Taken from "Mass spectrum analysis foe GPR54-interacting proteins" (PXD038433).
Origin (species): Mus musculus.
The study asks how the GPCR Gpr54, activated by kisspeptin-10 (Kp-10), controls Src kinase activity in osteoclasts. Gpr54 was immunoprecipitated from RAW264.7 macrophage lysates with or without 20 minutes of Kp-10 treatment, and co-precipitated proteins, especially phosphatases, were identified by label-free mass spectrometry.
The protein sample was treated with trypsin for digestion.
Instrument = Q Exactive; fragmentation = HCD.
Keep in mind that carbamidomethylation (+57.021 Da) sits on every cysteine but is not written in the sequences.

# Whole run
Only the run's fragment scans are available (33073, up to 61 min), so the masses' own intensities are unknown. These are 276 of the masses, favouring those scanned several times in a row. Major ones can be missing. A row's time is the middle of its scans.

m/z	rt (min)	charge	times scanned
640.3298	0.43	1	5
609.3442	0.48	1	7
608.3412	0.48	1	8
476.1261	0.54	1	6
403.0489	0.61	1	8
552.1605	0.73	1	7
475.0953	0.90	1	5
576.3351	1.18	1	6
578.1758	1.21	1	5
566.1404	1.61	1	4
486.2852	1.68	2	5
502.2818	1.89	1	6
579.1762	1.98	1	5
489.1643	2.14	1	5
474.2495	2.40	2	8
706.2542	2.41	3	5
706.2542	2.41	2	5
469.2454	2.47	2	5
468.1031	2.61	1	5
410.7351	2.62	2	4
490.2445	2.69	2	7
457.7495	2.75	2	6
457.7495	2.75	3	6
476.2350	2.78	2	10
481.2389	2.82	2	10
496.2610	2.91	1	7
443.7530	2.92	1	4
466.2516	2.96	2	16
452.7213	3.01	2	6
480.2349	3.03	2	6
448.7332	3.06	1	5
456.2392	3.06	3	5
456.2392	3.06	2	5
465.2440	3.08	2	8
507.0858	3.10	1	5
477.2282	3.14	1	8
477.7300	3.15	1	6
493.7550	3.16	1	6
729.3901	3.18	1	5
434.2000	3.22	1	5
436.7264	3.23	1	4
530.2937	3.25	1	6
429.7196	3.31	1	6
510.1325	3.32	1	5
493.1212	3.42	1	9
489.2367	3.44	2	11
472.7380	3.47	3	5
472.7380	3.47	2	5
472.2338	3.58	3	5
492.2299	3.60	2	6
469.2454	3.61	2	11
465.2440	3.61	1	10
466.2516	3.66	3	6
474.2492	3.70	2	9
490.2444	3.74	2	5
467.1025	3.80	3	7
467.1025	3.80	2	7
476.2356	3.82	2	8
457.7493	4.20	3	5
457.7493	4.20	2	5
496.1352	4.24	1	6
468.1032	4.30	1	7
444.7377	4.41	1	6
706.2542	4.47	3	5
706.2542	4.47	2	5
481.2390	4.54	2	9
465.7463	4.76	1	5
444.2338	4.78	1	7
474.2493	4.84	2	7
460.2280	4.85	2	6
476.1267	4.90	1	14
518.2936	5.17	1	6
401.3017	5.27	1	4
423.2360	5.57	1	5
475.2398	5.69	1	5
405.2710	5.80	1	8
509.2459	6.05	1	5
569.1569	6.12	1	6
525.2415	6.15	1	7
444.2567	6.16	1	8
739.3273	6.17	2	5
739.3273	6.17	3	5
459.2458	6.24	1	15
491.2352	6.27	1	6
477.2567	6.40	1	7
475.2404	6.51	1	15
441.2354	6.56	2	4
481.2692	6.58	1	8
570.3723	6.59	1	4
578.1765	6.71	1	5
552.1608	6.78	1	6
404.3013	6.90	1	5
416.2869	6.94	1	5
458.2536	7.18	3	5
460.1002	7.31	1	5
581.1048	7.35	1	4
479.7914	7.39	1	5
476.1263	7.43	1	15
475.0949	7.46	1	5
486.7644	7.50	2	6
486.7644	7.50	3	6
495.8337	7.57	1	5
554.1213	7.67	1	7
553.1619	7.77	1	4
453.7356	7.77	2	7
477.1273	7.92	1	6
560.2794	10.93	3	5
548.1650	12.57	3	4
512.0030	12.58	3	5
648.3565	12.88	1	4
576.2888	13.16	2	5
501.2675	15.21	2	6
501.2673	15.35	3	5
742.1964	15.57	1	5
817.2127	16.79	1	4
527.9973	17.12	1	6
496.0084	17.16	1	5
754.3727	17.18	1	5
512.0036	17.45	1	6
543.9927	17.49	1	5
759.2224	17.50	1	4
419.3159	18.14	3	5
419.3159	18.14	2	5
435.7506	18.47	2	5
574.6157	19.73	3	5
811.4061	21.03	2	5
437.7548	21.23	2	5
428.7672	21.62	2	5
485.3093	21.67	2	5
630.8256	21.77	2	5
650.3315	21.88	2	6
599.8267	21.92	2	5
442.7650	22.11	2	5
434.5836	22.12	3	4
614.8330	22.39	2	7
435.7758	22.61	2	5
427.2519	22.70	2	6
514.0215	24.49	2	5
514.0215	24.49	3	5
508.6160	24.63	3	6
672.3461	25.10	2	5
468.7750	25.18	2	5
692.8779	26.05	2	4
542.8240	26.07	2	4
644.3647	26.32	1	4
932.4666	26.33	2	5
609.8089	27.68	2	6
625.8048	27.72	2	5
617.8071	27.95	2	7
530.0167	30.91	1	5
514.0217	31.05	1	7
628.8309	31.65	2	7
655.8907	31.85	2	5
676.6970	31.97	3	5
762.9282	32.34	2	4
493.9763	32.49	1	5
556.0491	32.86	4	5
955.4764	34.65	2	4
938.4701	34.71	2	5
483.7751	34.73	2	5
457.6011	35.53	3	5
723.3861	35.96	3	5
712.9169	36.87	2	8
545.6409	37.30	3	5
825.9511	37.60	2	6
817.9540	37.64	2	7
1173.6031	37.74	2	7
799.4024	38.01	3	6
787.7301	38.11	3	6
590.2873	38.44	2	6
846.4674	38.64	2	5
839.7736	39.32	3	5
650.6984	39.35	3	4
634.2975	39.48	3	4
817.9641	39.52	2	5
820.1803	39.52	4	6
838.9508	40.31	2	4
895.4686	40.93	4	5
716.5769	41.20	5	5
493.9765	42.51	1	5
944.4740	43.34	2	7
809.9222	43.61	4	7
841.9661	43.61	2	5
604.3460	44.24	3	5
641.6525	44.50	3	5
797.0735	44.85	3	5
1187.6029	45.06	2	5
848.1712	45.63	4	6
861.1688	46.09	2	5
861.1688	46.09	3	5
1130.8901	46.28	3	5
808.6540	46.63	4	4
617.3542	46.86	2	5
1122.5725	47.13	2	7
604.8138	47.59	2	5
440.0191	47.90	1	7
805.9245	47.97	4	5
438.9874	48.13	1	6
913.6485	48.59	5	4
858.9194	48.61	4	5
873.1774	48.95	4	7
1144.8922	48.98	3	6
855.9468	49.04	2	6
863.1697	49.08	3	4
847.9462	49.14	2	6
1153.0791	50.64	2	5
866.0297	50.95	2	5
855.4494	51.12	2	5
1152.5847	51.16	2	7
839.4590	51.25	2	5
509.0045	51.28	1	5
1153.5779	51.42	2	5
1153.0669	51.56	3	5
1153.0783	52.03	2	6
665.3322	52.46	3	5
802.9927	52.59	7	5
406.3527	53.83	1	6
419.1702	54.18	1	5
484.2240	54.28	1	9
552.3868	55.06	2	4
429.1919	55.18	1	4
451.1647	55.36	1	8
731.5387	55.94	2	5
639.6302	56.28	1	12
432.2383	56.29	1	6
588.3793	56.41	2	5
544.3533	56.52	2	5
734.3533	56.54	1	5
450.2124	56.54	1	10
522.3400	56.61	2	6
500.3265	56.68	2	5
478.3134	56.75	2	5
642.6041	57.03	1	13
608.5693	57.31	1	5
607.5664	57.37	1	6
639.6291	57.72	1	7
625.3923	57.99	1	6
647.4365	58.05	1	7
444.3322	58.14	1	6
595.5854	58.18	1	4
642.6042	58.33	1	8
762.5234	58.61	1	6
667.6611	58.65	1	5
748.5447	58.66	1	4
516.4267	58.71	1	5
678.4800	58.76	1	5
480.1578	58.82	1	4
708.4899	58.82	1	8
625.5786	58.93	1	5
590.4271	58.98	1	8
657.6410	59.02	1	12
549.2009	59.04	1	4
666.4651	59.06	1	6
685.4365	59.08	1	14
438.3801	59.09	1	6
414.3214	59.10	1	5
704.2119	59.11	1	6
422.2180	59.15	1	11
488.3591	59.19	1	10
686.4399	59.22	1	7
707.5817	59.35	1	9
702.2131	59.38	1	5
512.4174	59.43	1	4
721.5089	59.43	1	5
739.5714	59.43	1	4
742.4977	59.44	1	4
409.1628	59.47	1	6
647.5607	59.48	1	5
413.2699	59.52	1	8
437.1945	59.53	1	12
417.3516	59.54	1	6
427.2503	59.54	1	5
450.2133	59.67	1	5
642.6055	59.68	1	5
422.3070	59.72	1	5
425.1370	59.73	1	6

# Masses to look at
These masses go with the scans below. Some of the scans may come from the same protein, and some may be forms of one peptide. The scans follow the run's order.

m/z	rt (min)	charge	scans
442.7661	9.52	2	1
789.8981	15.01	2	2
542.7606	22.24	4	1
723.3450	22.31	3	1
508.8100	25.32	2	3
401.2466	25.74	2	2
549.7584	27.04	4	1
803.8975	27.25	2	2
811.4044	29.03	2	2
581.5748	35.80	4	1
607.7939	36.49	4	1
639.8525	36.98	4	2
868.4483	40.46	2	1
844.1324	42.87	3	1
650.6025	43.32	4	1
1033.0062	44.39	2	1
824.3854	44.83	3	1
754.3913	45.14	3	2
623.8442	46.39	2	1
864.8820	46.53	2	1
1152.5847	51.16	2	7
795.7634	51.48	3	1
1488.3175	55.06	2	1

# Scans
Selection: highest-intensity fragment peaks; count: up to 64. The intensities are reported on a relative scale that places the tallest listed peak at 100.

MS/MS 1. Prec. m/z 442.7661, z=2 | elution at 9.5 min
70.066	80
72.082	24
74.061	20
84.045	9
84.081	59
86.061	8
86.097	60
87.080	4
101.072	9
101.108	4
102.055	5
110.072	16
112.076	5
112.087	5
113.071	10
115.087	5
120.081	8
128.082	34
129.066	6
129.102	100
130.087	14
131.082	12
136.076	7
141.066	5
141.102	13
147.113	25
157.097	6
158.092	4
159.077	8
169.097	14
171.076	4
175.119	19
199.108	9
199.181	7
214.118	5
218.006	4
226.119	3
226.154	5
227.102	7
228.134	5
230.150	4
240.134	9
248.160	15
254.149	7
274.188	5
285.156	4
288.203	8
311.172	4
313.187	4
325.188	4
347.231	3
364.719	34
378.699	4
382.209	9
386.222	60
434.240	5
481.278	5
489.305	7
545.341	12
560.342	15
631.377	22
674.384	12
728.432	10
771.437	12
Candidates, best first:
* K(+27.99)PAAAAVTK	weak, 50%
* (+27.99)-KPAAAAVTK	weak, 40%
Annotation (best match): 70.066 -> P immonium, 72.082 -> V immonium, 74.061 -> T immonium, 84.081 -> K-NH3 immonium, 101.108 -> K immonium, 129.102 -> a1, 130.087 -> y1-NH3, 141.102 -> int PA-CO, 147.113 -> y1, 169.097 -> int PA, 214.118 -> int AAA, 226.154 -> a2, 230.150 -> y2-H2O, 240.134 -> int PAA, 248.160 -> y2, 254.149 -> b2, 285.156 -> int AAAA, 311.172 -> int PAAA, 313.187 -> int AAAV, 325.188 -> b3, 347.231 -> y3, 364.719 -> y8++, 382.209 -> int PAAAA, 481.278 -> int PAAAAV, 489.305 -> y5, 560.342 -> y6, 631.377 -> y7, 728.432 -> y8

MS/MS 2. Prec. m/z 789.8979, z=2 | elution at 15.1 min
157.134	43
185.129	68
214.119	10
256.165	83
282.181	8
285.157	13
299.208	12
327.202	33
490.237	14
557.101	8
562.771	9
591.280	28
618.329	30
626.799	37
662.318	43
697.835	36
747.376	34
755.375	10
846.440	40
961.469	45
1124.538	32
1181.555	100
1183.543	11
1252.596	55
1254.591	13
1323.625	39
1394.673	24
Candidates, best first:
* ALAAAGYDVEKNNSR	very strong, 99%
Annotation: 157.134 -> a2, 185.129 -> b2, 214.119 -> int AAA, 256.165 -> b3, 299.208 -> a4, 327.202 -> b4, 490.237 -> y4, 562.771 -> y9++, 591.280 -> y10++, 618.329 -> b7, 626.799 -> y11++, 662.318 -> y12++, 697.835 -> y13++, 747.376 -> y6, 846.440 -> y7, 961.469 -> b10, 1124.538 -> y9, 1181.555 -> y10, 1252.596 -> y11, 1323.625 -> y12, 1394.673 -> y13

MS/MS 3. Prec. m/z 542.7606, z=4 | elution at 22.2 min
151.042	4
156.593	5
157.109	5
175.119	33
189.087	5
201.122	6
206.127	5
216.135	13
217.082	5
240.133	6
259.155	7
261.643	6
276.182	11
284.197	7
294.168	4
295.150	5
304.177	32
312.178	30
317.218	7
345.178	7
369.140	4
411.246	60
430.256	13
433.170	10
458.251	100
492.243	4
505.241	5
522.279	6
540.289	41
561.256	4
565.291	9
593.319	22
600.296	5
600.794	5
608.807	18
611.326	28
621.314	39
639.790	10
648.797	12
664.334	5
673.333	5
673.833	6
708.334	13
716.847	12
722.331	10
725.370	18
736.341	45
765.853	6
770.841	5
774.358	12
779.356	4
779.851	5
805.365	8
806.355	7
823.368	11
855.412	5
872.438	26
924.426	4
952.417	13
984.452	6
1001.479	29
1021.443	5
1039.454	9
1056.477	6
Candidates, best first:
* RFPGYDSESKEFNAEVHR	very strong, 99%
Annotation: 156.593 -> y2++, 157.109 -> y1-H2O, 175.119 -> y1, 189.087 -> int SE-CO, 206.127 -> y3++, 216.135 -> int SK, 217.082 -> int SE, 261.643 -> y4-H2O++, 276.182 -> a2, 294.168 -> y2-H2O, 295.150 -> y2-NH3, 304.177 -> b2, 312.178 -> y2, 345.178 -> int ESK, 411.246 -> y3, 430.256 -> a4, 433.170 -> int PGYD, 458.251 -> b4, 492.243 -> y8-H2O++, 522.279 -> y4-H2O, 540.289 -> y4, 565.291 -> y9++, 593.319 -> y5-H2O, 600.296 -> y10-NH3++, 600.794 -> y10-NH3++ M+1, 608.807 -> y10++, 611.326 -> y5, 621.314 -> b5, 639.790 -> b11-H2O++, 648.797 -> b11++, 673.333 -> y11++, 673.833 -> y11++ M+1, 716.847 -> y12++, 722.331 -> b12++, 725.370 -> y6, 736.341 -> b6, 770.841 -> b13-NH3++, 774.358 -> y13++, 779.356 -> b13++, 779.851 -> b13++ M+1, 805.365 -> b7-H2O, 823.368 -> b7, 855.412 -> y7-NH3, 872.438 -> y7, 924.426 -> a8, 952.417 -> b8, 984.452 -> y8-NH3, 1001.479 -> y8, 1021.443 -> b9-H2O, 1039.454 -> b9

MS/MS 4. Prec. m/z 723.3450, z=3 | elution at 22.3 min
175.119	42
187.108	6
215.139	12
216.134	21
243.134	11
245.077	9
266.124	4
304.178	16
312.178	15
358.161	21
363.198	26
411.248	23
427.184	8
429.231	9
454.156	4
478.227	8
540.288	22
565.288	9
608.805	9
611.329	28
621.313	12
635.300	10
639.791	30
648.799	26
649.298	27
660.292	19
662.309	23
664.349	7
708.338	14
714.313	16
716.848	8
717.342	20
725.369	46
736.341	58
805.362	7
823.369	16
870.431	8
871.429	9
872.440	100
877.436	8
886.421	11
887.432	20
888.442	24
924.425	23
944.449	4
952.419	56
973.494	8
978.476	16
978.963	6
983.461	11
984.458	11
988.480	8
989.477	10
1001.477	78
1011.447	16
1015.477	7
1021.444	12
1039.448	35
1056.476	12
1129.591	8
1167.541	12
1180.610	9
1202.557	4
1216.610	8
The same neutral mass as scan 3, in a different charge state and at about the same time. The peaks in common include scan 3's y4, y5, y6, y7, y8, y9++, y10++ and y12++.
Candidates, best first:
* RFPGYDSESKEFNAEVHR	very strong, 99%
Annotation: 175.119 -> y1, 216.134 -> int SK, 304.178 -> b2, 312.178 -> y2, 411.248 -> y3, 540.288 -> y4, 565.288 -> y9++, 608.805 -> y10++, 611.329 -> y5, 621.313 -> b5, 639.791 -> b11-H2O++, 648.799 -> b11++, 649.298 -> b11++ M+1, 708.338 -> y6-NH3, 716.848 -> y12++, 717.342 -> precursor-H2O+++, 725.369 -> y6, 736.341 -> b6, 805.362 -> b7-H2O, 823.369 -> b7, 872.440 -> y7, 924.425 -> y16-NH3++, 952.419 -> b8, 983.461 -> y8-H2O, 984.458 -> y8-NH3, 1001.477 -> y8, 1021.444 -> b9-H2O, 1039.448 -> b9, 1129.591 -> y9, 1167.541 -> b10, 1216.610 -> y10

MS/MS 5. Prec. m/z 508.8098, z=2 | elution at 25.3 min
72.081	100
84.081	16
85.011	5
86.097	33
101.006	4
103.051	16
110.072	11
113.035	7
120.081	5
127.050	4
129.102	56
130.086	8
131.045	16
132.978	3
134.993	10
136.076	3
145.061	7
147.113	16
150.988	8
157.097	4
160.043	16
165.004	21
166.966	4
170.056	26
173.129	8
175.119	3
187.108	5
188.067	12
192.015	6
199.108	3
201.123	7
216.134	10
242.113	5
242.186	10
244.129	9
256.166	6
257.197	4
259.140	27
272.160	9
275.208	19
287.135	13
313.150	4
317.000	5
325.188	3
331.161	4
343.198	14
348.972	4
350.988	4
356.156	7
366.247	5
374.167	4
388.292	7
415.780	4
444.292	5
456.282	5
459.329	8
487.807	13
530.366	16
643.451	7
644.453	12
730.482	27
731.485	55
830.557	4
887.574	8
Candidates, best first:
* (+43.01)-SGVSLAALKK	strong, 85%
* another sequence or form	very weak, 15%
Annotation: 72.081 -> V immonium, 84.081 -> K-NH3 immonium, 86.097 -> L/I immonium, 103.051 -> a1, 129.102 -> y1-H2O, 130.086 -> y1-NH3, 131.045 -> b1, 147.113 -> y1, 157.097 -> int GV, 170.056 -> b2-H2O, 173.129 -> int SL-CO, 187.108 -> int VS, 188.067 -> b2, 201.123 -> int SL, 242.186 -> int LK, 244.129 -> int GVS, 256.166 -> int LAA, 257.197 -> y2-H2O, 259.140 -> a3, 272.160 -> int SLA, 275.208 -> y2, 287.135 -> b3, 343.198 -> int SLAA, 356.156 -> b4-H2O, 374.167 -> b4, 388.292 -> y3, 459.329 -> y4, 530.366 -> y5, 643.451 -> y6, 730.482 -> y7

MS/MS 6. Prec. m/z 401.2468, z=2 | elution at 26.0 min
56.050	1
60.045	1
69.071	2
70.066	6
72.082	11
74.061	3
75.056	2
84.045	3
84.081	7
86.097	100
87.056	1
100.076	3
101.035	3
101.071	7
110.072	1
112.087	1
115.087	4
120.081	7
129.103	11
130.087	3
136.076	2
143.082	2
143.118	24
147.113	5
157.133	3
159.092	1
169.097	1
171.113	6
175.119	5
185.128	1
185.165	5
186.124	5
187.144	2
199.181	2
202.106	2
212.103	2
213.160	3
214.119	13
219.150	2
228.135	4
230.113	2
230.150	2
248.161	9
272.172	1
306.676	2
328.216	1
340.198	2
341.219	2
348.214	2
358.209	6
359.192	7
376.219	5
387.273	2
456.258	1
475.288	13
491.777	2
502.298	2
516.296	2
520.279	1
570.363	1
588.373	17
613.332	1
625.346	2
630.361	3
Candidates, best first:
* (+43.01)-GILVQTK	strong, 85%
* another sequence or form	very weak, 15%
Annotation: 72.082 -> V immonium, 74.061 -> T immonium, 84.045 -> Q-NH3 immonium, 84.081 -> K-NH3 immonium, 86.097 -> L/I immonium, 101.035 -> b1, 101.071 -> Q immonium, 129.103 -> y1-H2O, 130.087 -> y1-NH3, 147.113 -> y1, 185.165 -> int LV-CO, 186.124 -> a2, 212.103 -> int QT-H2O, 213.160 -> int LV, 214.119 -> b2, 228.135 -> int VQ, 230.113 -> int QT, 230.150 -> y2-H2O, 248.161 -> y2, 341.219 -> int LVQ, 358.209 -> y3-H2O, 359.192 -> y3-NH3, 376.219 -> y3, 475.288 -> y4, 570.363 -> y5-H2O, 588.373 -> y5

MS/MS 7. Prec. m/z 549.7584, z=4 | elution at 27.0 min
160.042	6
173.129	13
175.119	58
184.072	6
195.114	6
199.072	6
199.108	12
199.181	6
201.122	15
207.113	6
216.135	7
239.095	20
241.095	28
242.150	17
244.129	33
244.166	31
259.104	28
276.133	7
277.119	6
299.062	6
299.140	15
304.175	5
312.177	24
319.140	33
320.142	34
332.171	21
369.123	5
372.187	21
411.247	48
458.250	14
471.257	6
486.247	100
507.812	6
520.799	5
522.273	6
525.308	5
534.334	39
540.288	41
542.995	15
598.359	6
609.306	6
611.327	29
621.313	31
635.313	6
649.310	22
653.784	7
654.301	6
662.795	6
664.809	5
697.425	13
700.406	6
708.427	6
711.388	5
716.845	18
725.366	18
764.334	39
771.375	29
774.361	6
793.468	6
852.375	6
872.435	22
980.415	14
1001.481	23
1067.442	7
Against scan 3, the neutral mass is about 27.99 Da heavier. Shared peaks include that scan's y3, y4, y5, y6, y7, y8, y12++ and y13++. Shifted by that mass: that scan's b2 to 332.171, b4 to 486.247, b5 to 649.310, b6 to 764.334, b8 to 980.415.
Candidates, best first:
* (+27.99)-RFPGYDSESKEFNAEVHR	strong, 85%
* another sequence or form	very weak, 15%
Annotation: 175.119 -> y1, 216.135 -> int SK, 277.119 -> int EF, 304.175 -> a2, 312.177 -> y2, 332.171 -> b2, 411.247 -> y3, 458.250 -> a4, 486.247 -> b4, 522.273 -> y4-H2O, 540.288 -> y4, 611.327 -> y5, 621.313 -> a5, 649.310 -> b5, 653.784 -> b11-H2O++, 662.795 -> b11++, 664.809 -> y11-NH3++, 716.845 -> y12++, 725.366 -> y6, 764.334 -> b6, 774.361 -> y13++, 872.435 -> y7, 980.415 -> b8, 1001.481 -> y8, 1067.442 -> b9

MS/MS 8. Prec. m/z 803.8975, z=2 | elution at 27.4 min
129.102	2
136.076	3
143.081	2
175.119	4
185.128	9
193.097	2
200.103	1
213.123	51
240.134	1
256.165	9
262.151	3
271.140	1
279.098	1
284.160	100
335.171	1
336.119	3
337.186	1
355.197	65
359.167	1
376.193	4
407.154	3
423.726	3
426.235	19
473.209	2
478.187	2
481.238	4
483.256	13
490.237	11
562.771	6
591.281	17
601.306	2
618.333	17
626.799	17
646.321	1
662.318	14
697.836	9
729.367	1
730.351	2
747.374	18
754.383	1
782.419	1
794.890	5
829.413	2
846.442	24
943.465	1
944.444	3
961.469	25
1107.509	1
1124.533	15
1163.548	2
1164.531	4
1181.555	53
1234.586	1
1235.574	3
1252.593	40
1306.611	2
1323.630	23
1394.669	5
Relative to scan 2, this peptide measures about 28.00 Da heavier. Recurring here: scan 2's y10, y10++, y11, y11++, y12, y12++, y13 and y13++. Shifted by that mass: scan 2's b2 to 213.123, b3 to 284.160, b4 to 355.197, b7 to 646.321.
Candidates, best first:
* (+27.99)-ALAAAGYDVEKNNSR	strong, 90%
Annotation: 136.076 -> Y immonium, 143.081 -> int AA, 175.119 -> y1, 185.128 -> a2, 200.103 -> int AAG, 213.123 -> b2, 256.165 -> a3, 262.151 -> y2, 271.140 -> int AAAG, 279.098 -> int YD, 284.160 -> b3, 336.119 -> int GYD, 337.186 -> b4-H2O, 355.197 -> b4, 359.167 -> y3-NH3, 376.193 -> y3, 407.154 -> int AGYD, 423.726 -> y7++, 426.235 -> b5, 473.209 -> y4-NH3, 481.238 -> y8++, 483.256 -> b6, 490.237 -> y4, 562.771 -> y9++, 591.281 -> y10++, 601.306 -> y5-NH3, 618.333 -> y5, 626.799 -> y11++, 646.321 -> b7, 662.318 -> y12++, 697.836 -> y13++, 729.367 -> y6-H2O, 730.351 -> y6-NH3, 747.374 -> y6, 754.383 -> y14++, 794.890 -> precursor-H2O++, 829.413 -> y7-NH3, 846.442 -> y7, 943.465 -> y8-H2O, 944.444 -> y8-NH3, 961.469 -> y8, 1107.509 -> y9-NH3, 1124.533 -> y9, 1163.548 -> y10-H2O, 1164.531 -> y10-NH3, 1181.555 -> y10, 1234.586 -> y11-H2O, 1235.574 -> y11-NH3, 1252.593 -> y11, 1306.611 -> y12-NH3, 1323.630 -> y12, 1394.669 -> y13

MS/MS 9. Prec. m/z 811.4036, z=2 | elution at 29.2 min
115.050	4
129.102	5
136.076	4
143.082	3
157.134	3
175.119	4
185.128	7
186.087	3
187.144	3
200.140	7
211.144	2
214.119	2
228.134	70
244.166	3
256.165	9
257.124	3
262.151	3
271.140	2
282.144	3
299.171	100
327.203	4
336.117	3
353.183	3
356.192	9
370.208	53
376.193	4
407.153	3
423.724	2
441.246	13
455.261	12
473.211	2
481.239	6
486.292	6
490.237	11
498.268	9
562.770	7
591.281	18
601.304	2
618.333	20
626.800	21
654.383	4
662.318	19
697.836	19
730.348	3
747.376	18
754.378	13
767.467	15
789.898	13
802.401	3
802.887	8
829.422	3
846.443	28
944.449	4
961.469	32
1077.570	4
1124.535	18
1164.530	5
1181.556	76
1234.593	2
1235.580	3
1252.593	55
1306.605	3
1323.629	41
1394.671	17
Compared with scan 2, this peptide measures about 43.01 Da heavier. Recurring here: scan 2's y10, y10++, y11, y11++, y12, y12++, y13 and y13++. Moved by the same mass: scan 2's b2 to 228.134, b3 to 299.171, b4 to 370.208.
Candidates, best first:
* (+43.01)-ALAAAGYDVEKNNSR	strong, 90%
Annotation: 115.050 -> b1, 136.076 -> Y immonium, 143.082 -> int AA, 157.134 -> int LA-CO, 175.119 -> y1, 185.128 -> int LA, 200.140 -> a2, 214.119 -> int AAA, 228.134 -> b2, 256.165 -> int LAA, 262.151 -> y2, 271.140 -> int AAAG, 299.171 -> b3, 327.203 -> int LAAA, 336.117 -> int GYD, 370.208 -> b4, 376.193 -> y3, 407.153 -> int AGYD, 423.724 -> y7++, 441.246 -> b5, 473.211 -> y4-NH3, 481.239 -> y8++, 490.237 -> y4, 498.268 -> b6, 562.770 -> y9++, 591.281 -> y10++, 601.304 -> y5-NH3, 618.333 -> y5, 626.800 -> y11++, 662.318 -> y12++, 697.836 -> y13++, 730.348 -> y6-NH3, 747.376 -> y6, 754.378 -> y14++, 802.401 -> precursor-H2O++, 802.887 -> precursor-NH3++, 829.422 -> y7-NH3, 846.443 -> y7, 944.449 -> y8-NH3, 961.469 -> y8, 1124.535 -> y9, 1164.530 -> y10-NH3, 1181.556 -> y10, 1234.593 -> y11-H2O, 1252.593 -> y11, 1306.605 -> y12-NH3, 1323.629 -> y12, 1394.671 -> y13

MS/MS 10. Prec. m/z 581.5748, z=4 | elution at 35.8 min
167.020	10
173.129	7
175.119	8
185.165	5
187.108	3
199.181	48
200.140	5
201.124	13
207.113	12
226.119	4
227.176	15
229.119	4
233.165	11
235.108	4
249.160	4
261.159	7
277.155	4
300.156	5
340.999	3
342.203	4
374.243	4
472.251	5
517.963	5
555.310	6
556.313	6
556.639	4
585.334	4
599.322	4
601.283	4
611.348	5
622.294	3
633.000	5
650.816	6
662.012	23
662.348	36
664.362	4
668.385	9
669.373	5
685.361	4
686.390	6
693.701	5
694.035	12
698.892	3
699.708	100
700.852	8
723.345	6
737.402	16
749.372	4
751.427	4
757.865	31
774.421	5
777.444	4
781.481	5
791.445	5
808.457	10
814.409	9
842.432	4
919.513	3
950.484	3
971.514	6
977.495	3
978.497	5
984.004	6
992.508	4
Candidates, best first:
* IILSTEDRYIVTQYSLRPR	very strong, 98%
Annotation: 173.129 -> int LS-CO, 175.119 -> y1, 199.181 -> a2, 201.124 -> int LS, 227.176 -> b2, 249.160 -> int YI-CO, 277.155 -> int YI, 517.963 -> y12+++, 556.313 -> y13+++, 599.322 -> y14+++, 633.000 -> y15+++, 662.012 -> y16+++, 662.348 -> y16+++ M+1, 699.708 -> y17+++, 737.402 -> y18+++, 774.421 -> y6-NH3, 791.445 -> y6, 919.513 -> y7, 984.004 -> y16-NH3++, 992.508 -> y16++

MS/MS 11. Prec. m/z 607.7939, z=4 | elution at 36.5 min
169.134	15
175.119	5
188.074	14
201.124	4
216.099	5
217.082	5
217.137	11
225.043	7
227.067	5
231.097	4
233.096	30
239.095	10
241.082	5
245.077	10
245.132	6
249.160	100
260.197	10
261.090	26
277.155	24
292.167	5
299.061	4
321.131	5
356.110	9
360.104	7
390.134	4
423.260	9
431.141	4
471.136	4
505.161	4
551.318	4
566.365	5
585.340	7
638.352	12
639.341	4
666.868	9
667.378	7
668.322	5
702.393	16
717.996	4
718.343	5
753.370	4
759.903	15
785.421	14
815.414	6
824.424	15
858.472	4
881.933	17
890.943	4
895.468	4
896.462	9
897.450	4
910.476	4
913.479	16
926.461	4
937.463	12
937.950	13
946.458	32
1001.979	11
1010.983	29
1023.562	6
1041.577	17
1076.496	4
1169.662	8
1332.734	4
Candidates, best first:
* YLMEEDEDAYKKQFSQYIK	very strong, 99%
Annotation: 216.099 -> int SQ, 217.082 -> int ED-CO, 217.137 -> int LM-CO, 227.067 -> int ED-H2O, 233.096 -> int ME-CO, 245.077 -> int ED, 245.132 -> int LM, 249.160 -> a2, 260.197 -> y2, 261.090 -> int ME, 277.155 -> b2, 292.167 -> int YK, 360.104 -> int DED, 390.134 -> int MEE, 423.260 -> y3, 431.141 -> int DEDA, 505.161 -> int MEED, 551.318 -> y4, 585.340 -> y9++, 638.352 -> y5, 666.868 -> y10++, 702.393 -> y11++, 717.996 -> y17+++, 759.903 -> y12++, 785.421 -> y6, 815.414 -> y13-H2O++, 824.424 -> y13++, 881.933 -> y14++, 895.468 -> y7-H2O, 896.462 -> y7-NH3, 913.479 -> y7, 937.463 -> y15-H2O++, 937.950 -> y15-NH3++, 946.458 -> y15++, 1001.979 -> y16-H2O++, 1010.983 -> y16++, 1023.562 -> y8-H2O, 1041.577 -> y8, 1076.496 -> y17++, 1169.662 -> y9, 1332.734 -> y10

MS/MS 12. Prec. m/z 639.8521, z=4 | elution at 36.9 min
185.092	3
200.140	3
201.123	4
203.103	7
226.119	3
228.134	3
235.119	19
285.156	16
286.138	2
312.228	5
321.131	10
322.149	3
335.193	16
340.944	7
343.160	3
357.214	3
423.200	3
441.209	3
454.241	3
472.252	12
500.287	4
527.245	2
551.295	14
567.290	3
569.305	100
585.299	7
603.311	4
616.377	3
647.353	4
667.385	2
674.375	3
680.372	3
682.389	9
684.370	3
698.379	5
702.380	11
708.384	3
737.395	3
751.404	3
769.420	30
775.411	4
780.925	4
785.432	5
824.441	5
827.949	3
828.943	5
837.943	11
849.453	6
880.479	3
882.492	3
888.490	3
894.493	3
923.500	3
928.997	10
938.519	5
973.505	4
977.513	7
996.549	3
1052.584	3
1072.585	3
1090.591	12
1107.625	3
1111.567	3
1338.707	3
Candidates, best first:
* TTTGNKVFGALKGAVDGGLSIPHSTK	very strong, 99%
Annotation: 185.092 -> b2-H2O, 201.123 -> int LS, 203.103 -> b2, 228.134 -> y6+++, 235.119 -> int PH, 285.156 -> y5++, 286.138 -> b3-H2O, 322.149 -> int PHS, 335.193 -> y3, 343.160 -> b4-H2O, 423.200 -> int PHST, 454.241 -> y4-H2O, 472.252 -> y4, 551.295 -> y5-H2O, 569.305 -> y5, 585.299 -> b6-H2O, 603.311 -> b6, 682.389 -> y6, 684.370 -> b7-H2O, 702.380 -> b7, 751.404 -> y7-H2O, 769.420 -> y7, 780.925 -> b16++, 785.432 -> y24+++, 828.943 -> b18-H2O++, 837.943 -> b18++, 849.453 -> b8, 894.493 -> b19++, 928.997 -> b20-H2O++, 977.513 -> b10, 996.549 -> y10, 1072.585 -> b11-H2O, 1090.591 -> b11, 1111.567 -> y11, 1338.707 -> y14

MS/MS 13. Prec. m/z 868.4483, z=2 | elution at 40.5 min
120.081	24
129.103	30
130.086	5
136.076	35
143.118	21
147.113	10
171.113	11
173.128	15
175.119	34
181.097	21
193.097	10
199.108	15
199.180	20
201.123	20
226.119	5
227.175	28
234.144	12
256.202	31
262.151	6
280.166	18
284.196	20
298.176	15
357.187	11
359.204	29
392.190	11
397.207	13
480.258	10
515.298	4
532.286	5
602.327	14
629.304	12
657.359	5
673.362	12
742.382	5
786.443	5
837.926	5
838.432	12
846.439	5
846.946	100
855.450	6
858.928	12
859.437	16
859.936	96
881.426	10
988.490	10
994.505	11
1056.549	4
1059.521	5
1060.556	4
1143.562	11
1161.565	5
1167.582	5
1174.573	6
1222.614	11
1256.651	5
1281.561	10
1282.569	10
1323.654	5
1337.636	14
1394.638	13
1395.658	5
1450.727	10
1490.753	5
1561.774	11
Candidates, best first:
* (+43.01)-VTNRDIICQIAYAR	weak, 60%
* another sequence or form	weak, 40%
Annotation: 136.076 -> Y immonium, 175.119 -> y1, 226.119 -> b2-H2O, 392.190 -> y3-NH3, 480.258 -> y4, 629.304 -> b5, 742.382 -> b6, 838.432 -> b7-NH3, 859.437 -> precursor-H2O++, 859.936 -> precursor-NH3++, 881.426 -> y7, 994.505 -> y8, 1143.562 -> b9, 1222.614 -> y10, 1256.651 -> b10, 1490.753 -> b12, 1561.774 -> b13

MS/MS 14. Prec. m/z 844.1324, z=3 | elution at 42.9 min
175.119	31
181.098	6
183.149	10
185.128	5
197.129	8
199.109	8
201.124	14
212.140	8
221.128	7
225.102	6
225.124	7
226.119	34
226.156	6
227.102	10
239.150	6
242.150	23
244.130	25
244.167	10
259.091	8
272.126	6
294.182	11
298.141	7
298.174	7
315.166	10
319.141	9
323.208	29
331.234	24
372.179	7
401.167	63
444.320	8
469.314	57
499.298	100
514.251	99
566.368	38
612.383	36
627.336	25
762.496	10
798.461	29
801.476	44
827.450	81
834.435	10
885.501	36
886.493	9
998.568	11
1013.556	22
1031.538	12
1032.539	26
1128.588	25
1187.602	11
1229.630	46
Candidates, best first:
* IQKVPPVPEAELTDQSWLPAGVR	very strong, 99%
Annotation: 175.119 -> y1, 197.129 -> int VP, 199.109 -> int PE-CO, 225.124 -> b2-NH3, 226.119 -> int PAG, 226.156 -> b4-H2O++, 227.102 -> int PE, 242.150 -> b2, 294.182 -> int VPP, 298.141 -> int PEA, 323.208 -> b6-H2O++, 469.314 -> b4, 499.298 -> y5, 566.368 -> b5, 612.383 -> y6, 762.496 -> b7, 798.461 -> y7, 885.501 -> y8, 1013.556 -> y9, 1031.538 -> y19++, 1128.588 -> y10, 1229.630 -> y11

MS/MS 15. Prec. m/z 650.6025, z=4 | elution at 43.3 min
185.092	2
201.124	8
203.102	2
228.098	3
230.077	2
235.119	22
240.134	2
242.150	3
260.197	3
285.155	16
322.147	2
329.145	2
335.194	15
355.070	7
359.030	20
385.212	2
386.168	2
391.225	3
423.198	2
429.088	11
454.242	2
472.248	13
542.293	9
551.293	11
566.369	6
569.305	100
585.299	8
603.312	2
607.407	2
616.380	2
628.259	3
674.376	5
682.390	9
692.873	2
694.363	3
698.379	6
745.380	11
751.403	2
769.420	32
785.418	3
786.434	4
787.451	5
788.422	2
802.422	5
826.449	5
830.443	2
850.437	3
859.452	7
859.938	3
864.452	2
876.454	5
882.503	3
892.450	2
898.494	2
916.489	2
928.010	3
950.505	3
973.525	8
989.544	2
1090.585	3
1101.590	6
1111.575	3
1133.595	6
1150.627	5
Candidates, best first:
* (+43.01)-TTTGNKVFGALKGAVDGGLSIPHSTK	weak, 40%
* another sequence or form	weak, 60%
Annotation: 185.092 -> int TT-H2O, 201.124 -> int LS, 203.102 -> int TT, 228.098 -> b2-H2O, 230.077 -> int DGG, 235.119 -> int PH, 242.150 -> int GAL, 285.155 -> y5++, 329.145 -> b3-H2O, 335.194 -> y3, 385.212 -> y7++, 386.168 -> b4-H2O, 423.198 -> int PHST, 454.242 -> y4-H2O, 472.248 -> y4, 551.293 -> y5-H2O, 569.305 -> y5, 682.390 -> y6, 745.380 -> b7, 751.403 -> y7-H2O, 769.420 -> y7, 785.418 -> y24+++, 802.422 -> b16++, 850.437 -> b18-H2O++, 859.452 -> b18++, 864.452 -> a8, 882.503 -> y8, 892.450 -> b8, 928.010 -> y19++, 950.505 -> b20-H2O++, 1111.575 -> y11, 1133.595 -> b11

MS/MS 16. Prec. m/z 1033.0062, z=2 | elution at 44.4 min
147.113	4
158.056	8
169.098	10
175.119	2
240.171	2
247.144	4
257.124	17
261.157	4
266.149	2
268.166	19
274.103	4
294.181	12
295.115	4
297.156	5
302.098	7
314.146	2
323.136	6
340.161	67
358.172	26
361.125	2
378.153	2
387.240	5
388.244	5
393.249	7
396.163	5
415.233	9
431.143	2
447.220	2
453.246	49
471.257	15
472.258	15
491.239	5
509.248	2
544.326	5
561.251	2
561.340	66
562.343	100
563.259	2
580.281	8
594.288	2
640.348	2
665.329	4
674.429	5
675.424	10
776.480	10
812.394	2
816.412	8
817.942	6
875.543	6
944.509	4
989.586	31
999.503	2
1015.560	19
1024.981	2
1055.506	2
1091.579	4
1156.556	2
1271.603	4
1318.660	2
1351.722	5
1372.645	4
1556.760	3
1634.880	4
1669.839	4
Candidates, best first:
* (+43.01)-NHTLALTDTGSVFAFGENK	weak, 40%
* another sequence or form	weak, 60%
Annotation: 147.113 -> y1, 158.056 -> b1, 261.157 -> y2, 295.115 -> b2, 378.153 -> b3-H2O, 396.163 -> b3, 447.220 -> y4, 491.239 -> b4-H2O, 509.248 -> b4, 563.259 -> b5-NH3, 580.281 -> b5, 594.288 -> y5, 665.329 -> y6, 812.394 -> y7, 1055.506 -> y10, 1156.556 -> y11, 1271.603 -> y12, 1372.645 -> y13, 1556.760 -> y15, 1669.839 -> y16

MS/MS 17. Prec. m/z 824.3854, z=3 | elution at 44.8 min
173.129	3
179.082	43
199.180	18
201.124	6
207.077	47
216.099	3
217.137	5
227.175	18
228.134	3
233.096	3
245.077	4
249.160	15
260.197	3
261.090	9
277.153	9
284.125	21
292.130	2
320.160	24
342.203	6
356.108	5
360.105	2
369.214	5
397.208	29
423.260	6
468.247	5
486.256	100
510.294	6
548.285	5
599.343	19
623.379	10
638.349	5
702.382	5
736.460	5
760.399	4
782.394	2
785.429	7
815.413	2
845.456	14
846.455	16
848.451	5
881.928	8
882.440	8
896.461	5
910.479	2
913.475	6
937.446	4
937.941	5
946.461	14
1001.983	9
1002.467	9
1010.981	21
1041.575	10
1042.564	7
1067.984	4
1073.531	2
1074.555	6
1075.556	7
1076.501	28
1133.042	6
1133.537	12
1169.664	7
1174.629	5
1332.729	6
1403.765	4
Relative to scan 11, this peptide measures about 42.99 Da heavier. The peaks in common include that scan's y8, y9, y10, y11++, y14++, y15++, y16++ and y17++.
Candidates, best first:
* (+43.01)-YLMEEDEDAYKKQFSQYIK	strong, 90%
Annotation: 179.082 -> a1, 207.077 -> b1, 216.099 -> int SQ, 233.096 -> int ME-CO, 245.077 -> int ED, 249.160 -> int YI-CO, 260.197 -> y2, 261.090 -> int ME, 277.153 -> int YI, 292.130 -> int QY, 320.160 -> b2, 360.105 -> int DED, 423.260 -> y3, 638.349 -> y5, 702.382 -> y11++, 815.413 -> y13-H2O++, 881.928 -> y14++, 896.461 -> y7-NH3, 913.475 -> y7, 937.446 -> y15-H2O++, 937.941 -> y15-NH3++, 946.461 -> y15++, 1001.983 -> y16-H2O++, 1002.467 -> y16-NH3++, 1010.981 -> y16++, 1041.575 -> y8, 1067.984 -> y17-NH3++, 1076.501 -> y17++, 1133.042 -> y18++, 1133.537 -> y18++ M+1, 1169.664 -> y9, 1332.729 -> y10, 1403.765 -> y11

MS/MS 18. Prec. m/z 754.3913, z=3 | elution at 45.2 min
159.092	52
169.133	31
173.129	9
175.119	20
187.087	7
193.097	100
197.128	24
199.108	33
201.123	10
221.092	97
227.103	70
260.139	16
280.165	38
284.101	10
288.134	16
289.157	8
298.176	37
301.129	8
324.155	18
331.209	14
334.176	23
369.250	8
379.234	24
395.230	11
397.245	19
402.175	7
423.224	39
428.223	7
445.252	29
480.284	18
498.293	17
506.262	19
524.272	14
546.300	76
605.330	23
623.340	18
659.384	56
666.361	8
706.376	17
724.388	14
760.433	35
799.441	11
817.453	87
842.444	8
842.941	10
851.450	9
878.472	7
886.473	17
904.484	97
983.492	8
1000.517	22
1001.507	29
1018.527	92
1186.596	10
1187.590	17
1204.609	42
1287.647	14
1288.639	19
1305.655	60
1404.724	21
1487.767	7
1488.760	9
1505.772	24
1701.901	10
Candidates, best first:
* GYLPEPVTVTWNSGTLTNGVR	very strong, 99%
Annotation: 159.092 -> W immonium, 169.133 -> int PV-CO, 173.129 -> int VT-CO, 175.119 -> y1, 193.097 -> a2, 197.128 -> int PV, 199.108 -> int PE-CO, 201.123 -> int VT, 221.092 -> b2, 227.103 -> int PE, 260.139 -> int TW-CO, 280.165 -> int PVT-H2O, 288.134 -> int TW, 298.176 -> int PVT, 301.129 -> int WN, 324.155 -> int PEP, 331.209 -> y3, 334.176 -> b3, 397.245 -> int PVTV, 402.175 -> int TWN, 423.224 -> int PEPV, 428.223 -> y4-NH3, 445.252 -> y4, 498.293 -> int PVTVT, 524.272 -> int PEPVT, 546.300 -> y5, 623.340 -> int PEPVTV, 659.384 -> y6, 760.433 -> y7, 799.441 -> y8-H2O, 817.453 -> y8, 842.444 -> y16-H2O++, 842.941 -> y16-NH3++, 851.450 -> y16++, 886.473 -> y9-H2O, 904.484 -> y9, 1000.517 -> y10-H2O, 1001.507 -> y10-NH3, 1018.527 -> y10, 1186.596 -> y11-H2O, 1187.590 -> y11-NH3, 1204.609 -> y11, 1287.647 -> y12-H2O, 1288.639 -> y12-NH3, 1305.655 -> y12, 1404.724 -> y13, 1487.767 -> y14-H2O, 1488.760 -> y14-H2O M+1, 1505.772 -> y14, 1701.901 -> y16

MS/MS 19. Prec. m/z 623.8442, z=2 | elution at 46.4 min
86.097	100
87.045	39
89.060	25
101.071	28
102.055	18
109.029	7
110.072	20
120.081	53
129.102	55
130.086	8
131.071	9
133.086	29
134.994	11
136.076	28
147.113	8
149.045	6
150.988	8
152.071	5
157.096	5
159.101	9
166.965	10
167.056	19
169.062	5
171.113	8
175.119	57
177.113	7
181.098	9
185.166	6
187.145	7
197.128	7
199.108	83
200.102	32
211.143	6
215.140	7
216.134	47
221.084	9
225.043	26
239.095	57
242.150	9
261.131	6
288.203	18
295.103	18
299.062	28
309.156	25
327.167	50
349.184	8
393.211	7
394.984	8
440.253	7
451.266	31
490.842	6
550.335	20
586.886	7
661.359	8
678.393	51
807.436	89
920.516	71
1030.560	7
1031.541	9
Candidates, best first:
* (+27.99)-VAQLEQVYIR	moderate, 80%
* another sequence or form	very weak, 20%
Annotation: 86.097 -> L/I immonium, 101.071 -> Q immonium, 102.055 -> E immonium, 136.076 -> Y immonium, 171.113 -> a2, 175.119 -> y1, 181.098 -> b2-H2O, 199.108 -> b2, 200.102 -> int AQ, 242.150 -> int QL, 288.203 -> y2, 309.156 -> b3-H2O, 327.167 -> b3, 440.253 -> b4, 451.266 -> y3, 550.335 -> y4, 678.393 -> y5, 807.436 -> y6, 920.516 -> y7, 1030.560 -> y8-H2O

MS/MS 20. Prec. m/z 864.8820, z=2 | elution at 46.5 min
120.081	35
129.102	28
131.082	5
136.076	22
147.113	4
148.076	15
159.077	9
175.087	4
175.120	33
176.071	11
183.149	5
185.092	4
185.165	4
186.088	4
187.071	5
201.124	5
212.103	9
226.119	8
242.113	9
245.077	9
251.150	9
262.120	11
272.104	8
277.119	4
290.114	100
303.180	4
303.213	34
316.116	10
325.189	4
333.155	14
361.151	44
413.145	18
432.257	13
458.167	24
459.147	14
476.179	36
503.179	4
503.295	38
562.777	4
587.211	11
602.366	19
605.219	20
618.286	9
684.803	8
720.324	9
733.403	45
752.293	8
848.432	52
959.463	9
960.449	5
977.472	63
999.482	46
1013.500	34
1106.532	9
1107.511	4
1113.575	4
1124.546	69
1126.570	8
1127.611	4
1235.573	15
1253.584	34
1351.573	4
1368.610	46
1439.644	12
Candidates, best first:
* NVM(+15.99)DEMNHFYEKR	very strong, 99%
Annotation: 120.081 -> F immonium, 136.076 -> Y immonium, 175.120 -> y1, 245.077 -> int DE, 303.213 -> y2, 333.155 -> a3, 361.151 -> b3, 432.257 -> y3, 458.167 -> b4-H2O, 459.147 -> b4-NH3, 476.179 -> b4, 562.777 -> y8++, 587.211 -> b5-H2O, 605.219 -> b5, 618.286 -> y9-H2O++, 684.803 -> y10++, 1106.532 -> y8-H2O, 1107.511 -> y8-NH3, 1124.546 -> y8, 1235.573 -> y9-H2O, 1253.584 -> y9, 1351.573 -> y10-NH3, 1368.610 -> y10

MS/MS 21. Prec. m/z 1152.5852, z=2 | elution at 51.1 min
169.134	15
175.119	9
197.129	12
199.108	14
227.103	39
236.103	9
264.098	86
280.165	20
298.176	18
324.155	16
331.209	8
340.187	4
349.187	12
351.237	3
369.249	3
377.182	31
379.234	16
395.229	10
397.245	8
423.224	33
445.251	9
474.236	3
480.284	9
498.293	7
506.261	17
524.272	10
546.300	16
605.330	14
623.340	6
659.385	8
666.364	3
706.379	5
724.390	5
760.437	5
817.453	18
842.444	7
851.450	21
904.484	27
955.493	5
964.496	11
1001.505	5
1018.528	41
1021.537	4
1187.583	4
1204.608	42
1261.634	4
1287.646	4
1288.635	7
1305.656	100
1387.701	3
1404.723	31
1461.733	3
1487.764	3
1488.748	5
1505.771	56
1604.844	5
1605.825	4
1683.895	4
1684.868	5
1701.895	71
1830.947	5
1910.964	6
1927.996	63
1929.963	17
Against scan 18, this peptide measures about 43.00 Da heavier. Recurring here: scan 18's y9, y10, y11, y12, y13, y14, y16 and y16++. Moved by the same mass: that scan's b2 to 264.098, b3 to 377.182.
Candidates, best first:
* (+43.01)-GYLPEPVTVTWNSGTLTNGVR	strong, 85%
* another sequence or form	very weak, 15%
Annotation: 169.134 -> int PV-CO, 175.119 -> y1, 197.129 -> int PV, 199.108 -> int PE-CO, 227.103 -> int PE, 236.103 -> a2, 264.098 -> b2, 280.165 -> int PVT-H2O, 298.176 -> int PVT, 324.155 -> int PEP, 331.209 -> y3, 340.187 -> int LPE, 349.187 -> a3, 377.182 -> b3, 397.245 -> int PVTV, 423.224 -> int PEPV, 445.251 -> y4, 474.236 -> b4, 498.293 -> int PVTVT, 524.272 -> int PEPVT, 546.300 -> y5, 623.340 -> int PEPVTV, 659.385 -> y6, 760.437 -> y7, 817.453 -> y8, 842.444 -> y16-H2O++, 851.450 -> y16++, 904.484 -> y9, 955.493 -> y18-H2O++, 964.496 -> y18++, 1001.505 -> y10-NH3, 1018.528 -> y10, 1187.583 -> y11-NH3, 1204.608 -> y11, 1287.646 -> y12-H2O, 1288.635 -> y12-NH3, 1305.656 -> y12, 1387.701 -> y13-NH3, 1404.723 -> y13, 1487.764 -> y14-H2O, 1488.748 -> y14-NH3, 1505.771 -> y14, 1604.844 -> y15, 1683.895 -> y16-H2O, 1684.868 -> y16-NH3, 1701.895 -> y16, 1830.947 -> y17, 1910.964 -> y18-NH3, 1927.996 -> y18

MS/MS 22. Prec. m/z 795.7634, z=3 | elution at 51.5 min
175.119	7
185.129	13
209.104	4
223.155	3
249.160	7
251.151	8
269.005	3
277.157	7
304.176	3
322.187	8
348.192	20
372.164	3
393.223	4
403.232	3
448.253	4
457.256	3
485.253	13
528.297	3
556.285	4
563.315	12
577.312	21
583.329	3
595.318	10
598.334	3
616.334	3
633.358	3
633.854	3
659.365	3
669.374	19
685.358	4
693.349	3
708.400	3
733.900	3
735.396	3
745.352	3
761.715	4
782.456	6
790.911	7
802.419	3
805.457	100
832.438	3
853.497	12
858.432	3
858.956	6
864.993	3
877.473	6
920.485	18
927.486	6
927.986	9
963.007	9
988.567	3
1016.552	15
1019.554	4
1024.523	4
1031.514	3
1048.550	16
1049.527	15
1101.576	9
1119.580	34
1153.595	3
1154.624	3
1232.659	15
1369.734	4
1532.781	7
Candidates, best first:
* ALYLAHLAYHLAQDPLFSSVR	very strong, 99%
Annotation: 175.119 -> y1, 185.129 -> b2, 209.104 -> int AH, 223.155 -> int HL-CO, 249.160 -> int LY-CO, 251.151 -> int HL, 277.157 -> int LY, 322.187 -> int LAH, 348.192 -> b3, 372.164 -> int AYH, 393.223 -> int AHLA, 403.232 -> y7++, 448.253 -> y4, 485.253 -> int YLAH, 577.312 -> b10++, 595.318 -> y5, 633.854 -> b11++, 669.374 -> b6, 685.358 -> y12++, 708.400 -> y6, 782.456 -> b7, 790.911 -> b14++, 802.419 -> y14++, 805.457 -> y7, 853.497 -> b8, 858.956 -> y15++, 920.485 -> y8, 927.486 -> y16++, 927.986 -> y16++ M+1, 963.007 -> y17++, 988.567 -> a9, 1016.552 -> b9, 1019.554 -> y18++, 1031.514 -> y9-NH3, 1048.550 -> y9, 1101.576 -> y10-H2O, 1119.580 -> y10, 1153.595 -> b10, 1232.659 -> y11, 1369.734 -> y12, 1532.781 -> y13

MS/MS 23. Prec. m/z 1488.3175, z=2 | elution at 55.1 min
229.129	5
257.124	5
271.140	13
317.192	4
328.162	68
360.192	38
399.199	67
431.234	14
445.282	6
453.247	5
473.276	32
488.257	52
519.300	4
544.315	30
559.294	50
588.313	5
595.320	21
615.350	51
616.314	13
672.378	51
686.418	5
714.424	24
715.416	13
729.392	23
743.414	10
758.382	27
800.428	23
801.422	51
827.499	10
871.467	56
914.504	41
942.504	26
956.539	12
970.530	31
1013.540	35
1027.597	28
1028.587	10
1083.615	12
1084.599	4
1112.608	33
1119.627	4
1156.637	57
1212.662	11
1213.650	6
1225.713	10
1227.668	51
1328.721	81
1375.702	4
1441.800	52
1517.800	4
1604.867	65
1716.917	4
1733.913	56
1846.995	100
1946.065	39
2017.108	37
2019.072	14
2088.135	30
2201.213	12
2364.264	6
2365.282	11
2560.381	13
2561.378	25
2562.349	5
Candidates, best first:
* IGVGAPVYMAAVLEYLTAEILELAGNAAR	strong, 90%
Annotation: 229.129 -> y2-NH3, 257.124 -> int NAA, 317.192 -> y3, 360.192 -> int PVY, 431.234 -> y4, 488.257 -> y5, 559.294 -> y6, 672.378 -> y7, 801.422 -> y8, 914.504 -> y9, 1027.597 -> y10, 1156.637 -> y11, 1227.668 -> y12, 1328.721 -> y13, 1441.800 -> y14, 1604.867 -> y15, 1733.913 -> y16, 1846.995 -> y17, 1946.065 -> y18, 2017.108 -> y19, 2088.135 -> y20, 2560.381 -> y24-H2O, 2561.378 -> y24-H2O M+1

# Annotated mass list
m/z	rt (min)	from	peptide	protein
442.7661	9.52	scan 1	K(+27.99)PAAAAVTK (site uncertain)	H1-2
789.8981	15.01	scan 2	ALAAAGYDVEKNNSR	H1-2 (or a close relative)
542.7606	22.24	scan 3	RFPGYDSESKEFNAEVHR	Rpl5
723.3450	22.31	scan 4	RFPGYDSESKEFNAEVHR	Rpl5
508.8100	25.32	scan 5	(+43.01)-SGVSLAALKK	H1-2 (or a close relative)
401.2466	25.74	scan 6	(+43.01)-GILVQTK	H1-2
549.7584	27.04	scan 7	(+27.99)-RFPGYDSESKEFNAEVHR	Rpl5
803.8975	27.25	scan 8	(+27.99)-ALAAAGYDVEKNNSR	H1-2 (or a close relative)
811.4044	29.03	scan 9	(+43.01)-ALAAAGYDVEKNNSR	H1-2 (or a close relative)
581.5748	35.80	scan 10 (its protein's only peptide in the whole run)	IILSTEDRYIVTQYSLRPR	Lbr (rests on one peptide)
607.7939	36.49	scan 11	YLMEEDEDAYKKQFSQYIK	Rpl5
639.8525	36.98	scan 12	TTTGNKVFGALKGAVDGGLSIPHSTK	Rpl5
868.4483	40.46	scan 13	(+43.01)-VTNRDIICQIAYAR (uncertain)	Rpl5, if the peptide is right
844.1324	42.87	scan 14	IQKVPPVPEAELTDQSWLPAGVR	Nol6
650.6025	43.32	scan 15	(+43.01)-TTTGNKVFGALKGAVDGGLSIPHSTK (only a guess)	Rpl5, if the peptide is right
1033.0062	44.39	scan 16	(+43.01)-NHTLALTDTGSVFAFGENK (only a guess)	Rcc2, if the peptide is right
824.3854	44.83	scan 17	(+43.01)-YLMEEDEDAYKKQFSQYIK	Rpl5
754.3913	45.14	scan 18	GYLPEPVTVTWNSGTLTNGVR	-
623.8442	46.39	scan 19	(+27.99)-VAQLEQVYIR (uncertain)	Snrpd3, if the peptide is right
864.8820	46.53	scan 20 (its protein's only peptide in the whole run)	NVM(+15.99)DEMNHFYEKR	Rnasel (rests on one peptide)
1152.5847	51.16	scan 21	(+43.01)-GYLPEPVTVTWNSGTLTNGVR	-
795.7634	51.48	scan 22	ALYLAHLAYHLAQDPLFSSVR	Nol6
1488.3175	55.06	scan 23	IGVGAPVYMAAVLEYLTAEILELAGNAAR	Macroh2a1

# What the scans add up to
- Scans 1, 2, 5, 6, 8 and 9: 4 peptides of Histone H1.2 (H1-2, P15864). These scans cover residues 55-79, 91-97 and 160-168 of its 212 residues. 2 of the peptides could also come from a close relative.
- Scans 3, 4, 7, 11, 12 and 17: 3 peptides of Large ribosomal subunit protein uL18 (Rpl5, P47962). These scans cover residues 153-196 and 210-228 of its 297 residues. Scans 13 and 15 may belong here too.
- Scans 14 and 22: 2 peptides of Nucleolar protein 6 (Nol6, Q8R5K4). These scans cover residues 125-147 and 213-233 of its 1152 residues.